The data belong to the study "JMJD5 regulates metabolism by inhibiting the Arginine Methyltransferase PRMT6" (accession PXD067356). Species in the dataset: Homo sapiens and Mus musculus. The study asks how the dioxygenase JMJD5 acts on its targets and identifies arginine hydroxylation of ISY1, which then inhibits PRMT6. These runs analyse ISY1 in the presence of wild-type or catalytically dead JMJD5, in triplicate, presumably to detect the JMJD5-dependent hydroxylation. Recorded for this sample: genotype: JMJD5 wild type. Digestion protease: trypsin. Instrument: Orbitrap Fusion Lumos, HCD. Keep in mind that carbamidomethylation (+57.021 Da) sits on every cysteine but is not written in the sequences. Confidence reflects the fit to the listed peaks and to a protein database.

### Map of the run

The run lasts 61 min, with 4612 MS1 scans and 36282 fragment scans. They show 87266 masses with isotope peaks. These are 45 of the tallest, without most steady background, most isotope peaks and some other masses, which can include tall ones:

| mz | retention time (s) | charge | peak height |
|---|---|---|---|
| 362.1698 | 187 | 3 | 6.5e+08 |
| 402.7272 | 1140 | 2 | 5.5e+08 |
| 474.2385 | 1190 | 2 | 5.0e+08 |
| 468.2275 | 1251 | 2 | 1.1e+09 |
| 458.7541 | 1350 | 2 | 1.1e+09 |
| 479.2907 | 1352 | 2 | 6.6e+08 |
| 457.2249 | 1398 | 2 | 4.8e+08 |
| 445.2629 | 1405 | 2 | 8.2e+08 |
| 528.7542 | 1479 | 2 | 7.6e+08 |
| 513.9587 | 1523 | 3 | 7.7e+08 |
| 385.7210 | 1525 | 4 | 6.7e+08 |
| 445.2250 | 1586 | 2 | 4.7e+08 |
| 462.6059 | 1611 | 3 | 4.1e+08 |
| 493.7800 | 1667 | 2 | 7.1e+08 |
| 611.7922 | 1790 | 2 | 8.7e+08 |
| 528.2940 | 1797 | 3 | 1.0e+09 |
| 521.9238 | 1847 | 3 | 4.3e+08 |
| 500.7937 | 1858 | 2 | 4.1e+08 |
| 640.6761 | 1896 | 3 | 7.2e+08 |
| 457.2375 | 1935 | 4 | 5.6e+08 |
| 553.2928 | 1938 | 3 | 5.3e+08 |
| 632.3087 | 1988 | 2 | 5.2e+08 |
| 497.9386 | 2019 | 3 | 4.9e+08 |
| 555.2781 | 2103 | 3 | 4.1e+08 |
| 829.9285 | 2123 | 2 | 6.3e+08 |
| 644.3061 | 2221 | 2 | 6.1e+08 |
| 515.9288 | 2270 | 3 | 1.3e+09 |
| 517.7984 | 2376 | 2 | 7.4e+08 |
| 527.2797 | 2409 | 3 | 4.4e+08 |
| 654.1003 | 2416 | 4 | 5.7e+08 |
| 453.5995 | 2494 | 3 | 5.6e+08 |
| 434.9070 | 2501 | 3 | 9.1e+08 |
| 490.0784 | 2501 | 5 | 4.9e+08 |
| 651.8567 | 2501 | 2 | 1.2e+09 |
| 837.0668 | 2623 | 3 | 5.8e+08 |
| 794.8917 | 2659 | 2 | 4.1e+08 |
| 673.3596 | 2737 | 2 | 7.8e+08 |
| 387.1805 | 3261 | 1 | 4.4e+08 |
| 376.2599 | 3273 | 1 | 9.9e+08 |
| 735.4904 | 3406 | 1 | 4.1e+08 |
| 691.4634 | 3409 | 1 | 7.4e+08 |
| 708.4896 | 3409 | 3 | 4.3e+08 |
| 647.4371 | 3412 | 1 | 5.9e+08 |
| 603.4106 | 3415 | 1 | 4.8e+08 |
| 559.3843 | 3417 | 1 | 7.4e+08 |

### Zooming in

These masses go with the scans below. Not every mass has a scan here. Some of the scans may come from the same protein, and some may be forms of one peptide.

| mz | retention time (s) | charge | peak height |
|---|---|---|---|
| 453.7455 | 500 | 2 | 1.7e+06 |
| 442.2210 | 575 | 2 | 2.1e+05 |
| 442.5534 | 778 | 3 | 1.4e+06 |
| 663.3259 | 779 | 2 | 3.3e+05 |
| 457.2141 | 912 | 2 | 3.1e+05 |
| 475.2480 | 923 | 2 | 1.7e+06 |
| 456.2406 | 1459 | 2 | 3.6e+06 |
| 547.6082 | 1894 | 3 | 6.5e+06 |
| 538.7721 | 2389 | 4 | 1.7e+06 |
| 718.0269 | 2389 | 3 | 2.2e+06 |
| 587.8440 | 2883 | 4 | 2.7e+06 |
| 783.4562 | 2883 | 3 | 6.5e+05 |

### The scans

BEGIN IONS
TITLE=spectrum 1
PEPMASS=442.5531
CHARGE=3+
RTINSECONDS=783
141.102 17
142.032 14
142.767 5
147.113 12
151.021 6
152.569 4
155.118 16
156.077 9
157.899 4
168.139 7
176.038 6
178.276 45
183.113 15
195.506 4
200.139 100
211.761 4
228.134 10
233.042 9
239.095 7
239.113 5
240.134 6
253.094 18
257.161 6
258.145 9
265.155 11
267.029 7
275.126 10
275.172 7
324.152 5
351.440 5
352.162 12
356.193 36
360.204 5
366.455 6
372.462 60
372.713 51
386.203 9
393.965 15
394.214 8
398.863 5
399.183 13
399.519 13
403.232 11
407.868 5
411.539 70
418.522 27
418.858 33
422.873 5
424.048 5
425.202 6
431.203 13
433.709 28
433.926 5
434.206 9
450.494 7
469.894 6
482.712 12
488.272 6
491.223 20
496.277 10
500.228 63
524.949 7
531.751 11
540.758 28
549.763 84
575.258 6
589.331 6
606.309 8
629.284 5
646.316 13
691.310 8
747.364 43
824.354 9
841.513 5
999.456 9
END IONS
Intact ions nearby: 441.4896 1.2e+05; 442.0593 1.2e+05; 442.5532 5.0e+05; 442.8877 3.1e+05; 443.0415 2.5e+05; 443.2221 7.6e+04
Proposed peptide: NIVDHTNEQQK (99%)
Explained peaks: 147.11 (y1) | 200.14 (a2) | 228.13 (b2) | 257.16 (y2-H2O) | 258.15 (y2-NH3) | 275.17 (y2) | 352.16 (internal-VDH) | 386.20 (y3-NH3) | 403.23 (y3) | 425.20 (b4-NH3) | 433.71 (y7-H2O^2) | 434.21 (y7-NH3^2) | 491.22 (y8-H2O^2) | 500.23 (y8^2) | 540.76 (y9-H2O^2) | 549.76 (y9^2) | 606.31 (y10^2) | 629.28 (y5-NH3) | 646.32 (y5) | 747.36 (y6) | 999.46 (y8)

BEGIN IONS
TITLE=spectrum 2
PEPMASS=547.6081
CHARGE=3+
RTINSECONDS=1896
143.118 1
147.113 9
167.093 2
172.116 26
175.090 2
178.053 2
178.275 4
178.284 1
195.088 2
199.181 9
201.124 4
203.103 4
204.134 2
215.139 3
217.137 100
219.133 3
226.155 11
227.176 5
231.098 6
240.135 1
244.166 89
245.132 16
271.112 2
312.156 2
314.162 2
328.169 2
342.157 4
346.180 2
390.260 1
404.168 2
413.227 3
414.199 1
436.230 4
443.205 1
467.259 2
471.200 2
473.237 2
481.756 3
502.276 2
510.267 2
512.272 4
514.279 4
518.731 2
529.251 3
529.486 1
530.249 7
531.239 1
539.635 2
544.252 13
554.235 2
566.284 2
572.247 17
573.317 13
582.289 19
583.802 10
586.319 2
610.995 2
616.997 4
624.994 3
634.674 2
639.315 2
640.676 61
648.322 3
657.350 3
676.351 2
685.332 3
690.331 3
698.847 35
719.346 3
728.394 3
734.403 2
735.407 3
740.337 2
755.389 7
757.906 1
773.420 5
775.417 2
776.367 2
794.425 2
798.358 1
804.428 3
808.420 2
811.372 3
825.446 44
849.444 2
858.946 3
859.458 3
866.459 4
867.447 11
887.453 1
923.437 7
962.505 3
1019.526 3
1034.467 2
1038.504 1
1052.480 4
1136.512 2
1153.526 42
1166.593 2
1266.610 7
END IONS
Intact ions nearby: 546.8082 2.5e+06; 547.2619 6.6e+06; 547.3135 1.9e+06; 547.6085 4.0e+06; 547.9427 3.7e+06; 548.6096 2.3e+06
Proposed peptide: MITEFGHPAAINDPK (99%)
Explained peaks: 147.11 (y1) | 167.09 (internal-GH-CO) | 195.09 (internal-GH) | 203.10 (internal-TE-CO) | 215.14 (internal-IT) | 217.14 (a2) | 226.16 (y2-H2O) | 231.10 (internal-TE) | 240.14 (internal-PAA) | 244.17 (y2) | 245.13 (b2) | 328.17 (b3-H2O) | 342.16 (internal-FGH) | 346.18 (b3) | 413.23 (y8^2) | 414.20 (internal-AIND) | 467.26 (internal-PAAIN) | 471.20 (internal-EFGH) | 473.24 (y4) | 481.76 (y9^2) | 510.27 (y10^2) | 582.29 (internal-PAAIND) | 583.80 (y11^2) | 586.32 (y5) | 639.32 (y12-H2O^2) | 648.32 (y12^2) | 690.33 (b13-H2O^2) | 698.85 (y13^2) | 728.39 (y7) | 755.39 (y14^2) | 798.36 (b7-H2O) | 808.42 (y8-NH3) | 825.45 (y8) | 962.51 (y9) | 1019.53 (y10) | 1166.59 (y11)

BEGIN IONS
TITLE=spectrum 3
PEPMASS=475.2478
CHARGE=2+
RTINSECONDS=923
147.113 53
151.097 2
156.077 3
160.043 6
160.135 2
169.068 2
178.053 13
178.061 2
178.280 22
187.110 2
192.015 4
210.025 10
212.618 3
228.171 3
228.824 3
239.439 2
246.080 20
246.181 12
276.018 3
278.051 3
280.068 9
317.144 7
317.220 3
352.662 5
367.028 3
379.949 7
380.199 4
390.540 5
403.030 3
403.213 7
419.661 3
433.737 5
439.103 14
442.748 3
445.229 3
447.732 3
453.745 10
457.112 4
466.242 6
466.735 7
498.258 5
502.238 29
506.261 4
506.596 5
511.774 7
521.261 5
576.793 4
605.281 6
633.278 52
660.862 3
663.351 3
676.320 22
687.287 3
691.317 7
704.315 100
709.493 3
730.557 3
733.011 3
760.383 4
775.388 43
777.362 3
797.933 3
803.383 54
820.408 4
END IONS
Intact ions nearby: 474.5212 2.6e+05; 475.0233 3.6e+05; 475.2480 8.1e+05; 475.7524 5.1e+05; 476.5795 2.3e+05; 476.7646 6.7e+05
Proposed peptide: [Carbamyl]-SRTNMAVK (80%)
Explained peaks: 147.11 (y1) | 228.17 (y2-H2O) | 246.18 (y2) | 317.14 (b5^2) | 317.22 (y3) | 352.66 (b6^2) | 466.24 (p-H2O^2) | 466.74 (p-NH3^2) | 502.24 (b4) | 605.28 (a5) | 633.28 (b5) | 663.35 (y6) | 676.32 (a6) | 687.29 (b6-NH3) | 704.32 (b6) | 775.39 (a7) | 803.38 (b7)

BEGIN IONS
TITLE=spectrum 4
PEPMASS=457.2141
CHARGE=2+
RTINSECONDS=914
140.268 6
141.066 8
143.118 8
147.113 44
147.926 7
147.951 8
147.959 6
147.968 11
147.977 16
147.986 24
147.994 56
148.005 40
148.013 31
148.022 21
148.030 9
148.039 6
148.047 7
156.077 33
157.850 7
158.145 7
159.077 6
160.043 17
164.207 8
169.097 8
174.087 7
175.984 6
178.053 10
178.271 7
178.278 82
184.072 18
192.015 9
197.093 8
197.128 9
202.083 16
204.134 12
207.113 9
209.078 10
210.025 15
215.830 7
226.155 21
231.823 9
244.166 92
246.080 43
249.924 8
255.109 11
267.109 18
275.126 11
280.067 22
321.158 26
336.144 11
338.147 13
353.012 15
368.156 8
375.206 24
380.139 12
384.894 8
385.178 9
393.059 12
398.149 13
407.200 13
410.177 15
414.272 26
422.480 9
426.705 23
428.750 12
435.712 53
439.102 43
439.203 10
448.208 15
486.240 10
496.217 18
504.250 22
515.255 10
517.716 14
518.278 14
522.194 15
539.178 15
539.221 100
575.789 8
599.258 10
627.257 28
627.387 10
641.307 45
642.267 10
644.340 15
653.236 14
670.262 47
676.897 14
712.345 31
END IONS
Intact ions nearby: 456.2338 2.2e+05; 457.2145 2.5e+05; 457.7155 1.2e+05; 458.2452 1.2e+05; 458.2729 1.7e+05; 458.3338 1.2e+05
Proposed peptide: [Carbamyl]-GTAHEMPK (85%)
Explained peaks: 147.11 (y1) | 174.09 (a2) | 184.07 (b2-H2O) | 202.08 (b2) | 226.16 (y2-H2O) | 244.17 (y2) | 255.11 (b3-H2O) | 321.16 (y5^2) | 338.15 (internal-AHE) | 375.21 (y3) | 380.14 (internal-HEM-H2O) | 398.15 (internal-HEM) | 407.20 (y7^2) | 410.18 (b4) | 448.21 (p-H2O^2) | 486.24 (y4-H2O) | 504.25 (y4) | 539.22 (b5) | 641.31 (y5) | 642.27 (a6) | 670.26 (b6) | 712.35 (y6)

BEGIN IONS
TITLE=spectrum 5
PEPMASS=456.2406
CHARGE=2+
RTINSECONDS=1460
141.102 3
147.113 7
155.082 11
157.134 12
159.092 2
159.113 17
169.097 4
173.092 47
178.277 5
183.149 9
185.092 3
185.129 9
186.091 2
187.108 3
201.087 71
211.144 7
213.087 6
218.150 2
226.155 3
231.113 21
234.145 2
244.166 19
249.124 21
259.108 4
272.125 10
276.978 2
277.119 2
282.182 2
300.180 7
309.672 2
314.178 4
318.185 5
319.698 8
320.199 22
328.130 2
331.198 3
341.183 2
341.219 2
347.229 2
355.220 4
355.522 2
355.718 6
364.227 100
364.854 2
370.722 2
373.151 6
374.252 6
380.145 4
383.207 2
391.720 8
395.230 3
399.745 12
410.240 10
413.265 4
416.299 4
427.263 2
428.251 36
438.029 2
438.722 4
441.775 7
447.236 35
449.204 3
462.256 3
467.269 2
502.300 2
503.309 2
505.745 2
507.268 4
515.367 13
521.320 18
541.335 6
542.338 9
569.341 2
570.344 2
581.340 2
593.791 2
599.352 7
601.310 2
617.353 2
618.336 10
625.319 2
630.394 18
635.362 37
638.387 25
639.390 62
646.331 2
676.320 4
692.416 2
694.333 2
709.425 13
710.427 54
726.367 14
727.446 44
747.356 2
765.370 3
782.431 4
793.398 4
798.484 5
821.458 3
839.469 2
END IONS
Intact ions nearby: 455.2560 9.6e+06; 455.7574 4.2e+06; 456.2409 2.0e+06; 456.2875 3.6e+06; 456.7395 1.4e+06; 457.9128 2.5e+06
Proposed peptide: EFNFRAK (99%)
Explained peaks: 147.11 (y1) | 218.15 (y2) | 249.12 (a2) | 259.11 (b2-H2O) | 277.12 (b2) | 309.67 (y5-NH3^2) | 318.19 (y5^2) | 373.15 (b3-H2O) | 374.25 (y3) | 383.21 (y6-NH3^2) | 391.72 (y6^2) | 447.24 (p-H2O^2) | 503.31 (y4-H2O) | 521.32 (y4) | 618.34 (y5-NH3) | 635.36 (y5) | 676.32 (b5-H2O) | 694.33 (b5) | 747.36 (b6-H2O) | 765.37 (b6) | 782.43 (y6)
Another precursor seems to contribute: AEAPLPSPK, 2+, precursor 455.26. Ions: 201.09 (b2) | 244.17 (y2) | 272.13 (b3) | 331.20 (y3) | 428.25 (y4) | 541.34 (y5) | 638.39 (y6) | 709.43 (y7)

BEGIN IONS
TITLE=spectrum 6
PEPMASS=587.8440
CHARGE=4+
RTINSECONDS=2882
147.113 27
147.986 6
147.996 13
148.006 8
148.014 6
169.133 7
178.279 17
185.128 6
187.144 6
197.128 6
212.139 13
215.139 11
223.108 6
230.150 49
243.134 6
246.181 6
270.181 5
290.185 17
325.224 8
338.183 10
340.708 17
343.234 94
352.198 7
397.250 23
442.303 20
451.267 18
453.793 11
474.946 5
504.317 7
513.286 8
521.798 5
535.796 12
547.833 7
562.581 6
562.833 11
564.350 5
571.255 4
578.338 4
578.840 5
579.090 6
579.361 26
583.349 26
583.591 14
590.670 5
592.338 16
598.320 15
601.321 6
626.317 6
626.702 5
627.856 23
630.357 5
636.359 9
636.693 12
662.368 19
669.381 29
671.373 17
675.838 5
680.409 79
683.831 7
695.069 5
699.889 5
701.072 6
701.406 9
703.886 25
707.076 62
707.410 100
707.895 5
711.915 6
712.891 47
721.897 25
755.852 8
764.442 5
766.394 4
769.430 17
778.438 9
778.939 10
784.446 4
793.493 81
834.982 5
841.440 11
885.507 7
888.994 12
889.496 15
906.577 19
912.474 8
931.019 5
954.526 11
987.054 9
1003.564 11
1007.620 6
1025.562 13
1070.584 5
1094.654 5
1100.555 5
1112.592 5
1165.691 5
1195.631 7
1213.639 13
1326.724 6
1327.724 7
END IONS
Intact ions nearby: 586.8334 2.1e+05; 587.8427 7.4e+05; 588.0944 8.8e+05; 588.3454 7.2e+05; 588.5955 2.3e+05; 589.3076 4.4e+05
Proposed peptide: TKIEEARELLASTILTHVPVK (99%)
Explained peaks: 147.11 (y1) | 169.13 (internal-VP-CO) | 185.13 (internal-LA) | 187.14 (internal-TI-CO) | 197.13 (internal-VP) | 212.14 (b2-H2O) | 215.14 (internal-TI) | 230.15 (b2) | 243.13 (internal-IE) | 246.18 (y2) | 290.19 (y5^2) | 325.22 (b3-H2O) | 338.18 (internal-THV) | 340.71 (y6^2) | 343.23 (b3) | 352.20 (internal-LTH) | 397.25 (y7^2) | 442.30 (y4) | 451.27 (internal-LTHV) | 453.79 (y8^2) | 504.32 (y9^2) | 535.80 (b9^2) | 547.83 (y10^2) | 562.58 (y20^4) | 562.83 (y20^4+i) | 579.36 (y5) | 583.35 (y11^2) | 583.59 (p-NH3^4) | 590.67 (b16^3) | 592.34 (b10^2) | 601.32 (b5) | 627.86 (b11^2) | 636.36 (b17^3) | 636.69 (b17^3+i) | 662.37 (b12-H2O^2) | 669.38 (b18^3) | 671.37 (b12^2) | 680.41 (y6) | 707.08 (y19^3) | 707.41 (y19^3+i) | 712.89 (b13-H2O^2) | 721.90 (b13^2) | 769.43 (b14-H2O^2) | 778.44 (b14^2) | 778.94 (b14^2+i) | 793.49 (y7) | 834.98 (b15^2) | 885.51 (b16^2) | 906.58 (y8) | 1003.56 (b18^2) | 1007.62 (y9) | 1070.58 (b9) | 1094.65 (y10) | 1165.69 (y11)

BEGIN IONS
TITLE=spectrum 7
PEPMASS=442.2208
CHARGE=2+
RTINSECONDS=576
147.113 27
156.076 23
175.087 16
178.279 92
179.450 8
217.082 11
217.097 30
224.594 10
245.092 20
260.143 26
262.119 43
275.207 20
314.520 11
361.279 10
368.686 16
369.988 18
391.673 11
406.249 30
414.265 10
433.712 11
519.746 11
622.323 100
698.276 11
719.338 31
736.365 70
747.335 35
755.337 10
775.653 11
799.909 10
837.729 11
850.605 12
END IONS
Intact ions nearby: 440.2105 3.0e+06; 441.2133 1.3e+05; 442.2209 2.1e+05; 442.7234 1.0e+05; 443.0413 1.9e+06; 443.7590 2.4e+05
Proposed peptide: FNSEMKK (99%)
Explained peaks: 147.11 (y1) | 217.08 (internal-SE) | 245.09 (b2-NH3) | 260.14 (internal-MK) | 262.12 (b2) | 275.21 (y2) | 368.69 (y6^2) | 406.25 (y3) | 433.71 (p-NH3^2) | 622.32 (y5) | 719.34 (y6-NH3) | 736.37 (y6)

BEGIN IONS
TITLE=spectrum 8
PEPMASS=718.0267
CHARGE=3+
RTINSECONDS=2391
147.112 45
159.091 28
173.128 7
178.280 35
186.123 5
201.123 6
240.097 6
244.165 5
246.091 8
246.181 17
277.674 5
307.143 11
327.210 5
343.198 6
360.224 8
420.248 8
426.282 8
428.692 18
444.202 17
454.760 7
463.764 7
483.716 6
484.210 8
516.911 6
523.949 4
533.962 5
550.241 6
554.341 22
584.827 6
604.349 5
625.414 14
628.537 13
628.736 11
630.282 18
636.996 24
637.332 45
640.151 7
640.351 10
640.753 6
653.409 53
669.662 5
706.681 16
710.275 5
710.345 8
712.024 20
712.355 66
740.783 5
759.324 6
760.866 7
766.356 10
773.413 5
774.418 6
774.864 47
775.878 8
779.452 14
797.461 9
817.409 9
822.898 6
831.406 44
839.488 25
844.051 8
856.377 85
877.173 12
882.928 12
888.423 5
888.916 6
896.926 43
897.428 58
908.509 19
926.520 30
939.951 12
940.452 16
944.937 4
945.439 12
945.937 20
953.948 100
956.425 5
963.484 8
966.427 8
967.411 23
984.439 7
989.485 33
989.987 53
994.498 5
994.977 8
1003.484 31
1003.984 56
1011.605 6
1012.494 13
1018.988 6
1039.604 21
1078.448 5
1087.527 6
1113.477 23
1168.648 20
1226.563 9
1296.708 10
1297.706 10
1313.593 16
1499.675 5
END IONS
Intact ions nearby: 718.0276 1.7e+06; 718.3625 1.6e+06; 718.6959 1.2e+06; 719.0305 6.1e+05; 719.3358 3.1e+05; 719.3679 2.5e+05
Proposed peptide: RGLVQVWSLEQPEWHCK (90%)
Explained peaks: 147.11 (y1) | 159.09 (immonium W) | 173.13 (internal-SL-CO) | 201.12 (internal-SL) | 277.67 (b5^2) | 307.14 (y2) | 420.25 (b7^2) | 426.28 (b4) | 428.69 (y6^2) | 444.20 (y3) | 454.76 (b8-H2O^2) | 463.76 (b8^2) | 483.72 (y7-H2O^2) | 484.21 (y7-NH3^2) | 550.24 (internal-PEWH) | 554.34 (b5) | 584.83 (b10^2) | 625.41 (a6) | 630.28 (y4) | 653.41 (b6) | 710.28 (internal-PEWHC) | 712.02 (p-H2O^3) | 712.36 (p-NH3^3) | 759.32 (y5) | 839.49 (b7) | 856.38 (y6) | 908.51 (b8-H2O) | 926.52 (b8) | 966.43 (y7-H2O) | 967.41 (y7-NH3) | 984.44 (y7) | 989.49 (y16-H2O^2) | 989.99 (y16-H2O^2+i) | 994.98 (b16-NH3^2) | 1003.48 (b16^2) | 1003.98 (b16^2+i) | 1011.61 (a9) | 1039.60 (b9) | 1113.48 (y8) | 1168.65 (b10) | 1226.56 (y9) | 1296.71 (b11) | 1297.71 (b11+i) | 1313.59 (y10) | 1499.68 (y11)

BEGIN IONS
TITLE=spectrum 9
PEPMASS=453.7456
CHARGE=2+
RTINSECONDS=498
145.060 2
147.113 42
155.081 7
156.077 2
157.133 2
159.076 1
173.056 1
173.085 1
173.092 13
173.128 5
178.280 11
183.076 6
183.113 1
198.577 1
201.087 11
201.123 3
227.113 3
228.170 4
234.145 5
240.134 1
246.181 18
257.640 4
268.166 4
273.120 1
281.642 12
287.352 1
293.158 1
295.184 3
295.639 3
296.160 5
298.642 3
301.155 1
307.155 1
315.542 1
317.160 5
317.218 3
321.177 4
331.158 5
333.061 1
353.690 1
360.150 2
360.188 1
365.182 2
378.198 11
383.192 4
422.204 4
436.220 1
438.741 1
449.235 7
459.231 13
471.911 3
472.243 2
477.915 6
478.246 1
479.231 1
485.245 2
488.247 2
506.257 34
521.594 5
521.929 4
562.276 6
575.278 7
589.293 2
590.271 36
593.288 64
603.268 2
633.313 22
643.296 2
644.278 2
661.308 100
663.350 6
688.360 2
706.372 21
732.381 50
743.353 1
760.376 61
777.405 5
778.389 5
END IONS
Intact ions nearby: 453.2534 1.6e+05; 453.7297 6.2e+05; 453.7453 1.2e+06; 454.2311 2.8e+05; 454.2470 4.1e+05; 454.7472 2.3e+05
Proposed peptide: SRTNMAVK (95%)
Explained peaks: 147.11 (y1) | 227.11 (b2-NH3) | 228.17 (y2-H2O) | 246.18 (y2) | 295.64 (b5^2) | 317.22 (y3) | 331.16 (b6^2) | 459.23 (b4) | 562.28 (a5) | 590.27 (b5) | 633.31 (a6) | 643.30 (b6-H2O) | 644.28 (b6-NH3) | 661.31 (b6) | 663.35 (y6) | 732.38 (a7) | 743.35 (b7-NH3) | 760.38 (b7)
Another precursor seems to contribute: EALSGAGSSK, 2+, precursor 453.73. Ions: 201.09 (b2) | 234.15 (y2) | 321.18 (y3) | 378.20 (y4) | 449.24 (y5) | 506.26 (y6) | 593.29 (y7) | 706.37 (y8) | 777.41 (y9)

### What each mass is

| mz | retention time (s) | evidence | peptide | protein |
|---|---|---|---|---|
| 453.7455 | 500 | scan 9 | SRTNMAVK | POLR3B |
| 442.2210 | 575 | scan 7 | FNSEMKK | POLR3B |
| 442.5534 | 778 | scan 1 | NIVDHTNEQQK | KIF3B |
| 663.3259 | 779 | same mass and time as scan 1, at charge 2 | NIVDHTNEQQK | KIF3B |
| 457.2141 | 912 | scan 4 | [Carbamyl]-GTAHEMPK | KIF3B |
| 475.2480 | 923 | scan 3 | [Carbamyl]-SRTNMAVK (uncertain) | POLR3B, if the peptide is right |
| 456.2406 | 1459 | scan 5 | EFNFRAK | POLR3B |
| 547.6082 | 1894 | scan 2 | MITEFGHPAAINDPK | WRAP73 |
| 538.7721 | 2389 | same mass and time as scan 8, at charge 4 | RGLVQVWSLEQPEWHCK | WRAP73 |
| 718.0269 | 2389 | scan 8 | RGLVQVWSLEQPEWHCK | WRAP73 |
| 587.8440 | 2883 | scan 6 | TKIEEARELLASTILTHVPVK | POLR3B |
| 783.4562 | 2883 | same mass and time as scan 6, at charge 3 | TKIEEARELLASTILTHVPVK | POLR3B |

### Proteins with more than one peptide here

- Scans 1 and 4: 2 peptides of Kinesin-like protein KIF3B (KIF3B, O15066). These scans cover residues 48-55 and 480-490 of its 747 residues.
- Scans 2 and 8: 2 peptides of WD repeat-containing protein WRAP73 (WRAP73, Q9P2S5). These scans cover residues 70-86 and 257-271 of its 460 residues.
- Scans 5, 6, 7 and 9: 4 peptides of DNA-directed RNA polymerase III subunit RPC2 (POLR3B, Q9NW08). These scans cover residues 212-219, 304-331 and 380-386 of its 1133 residues. Scan 3 may belong here too.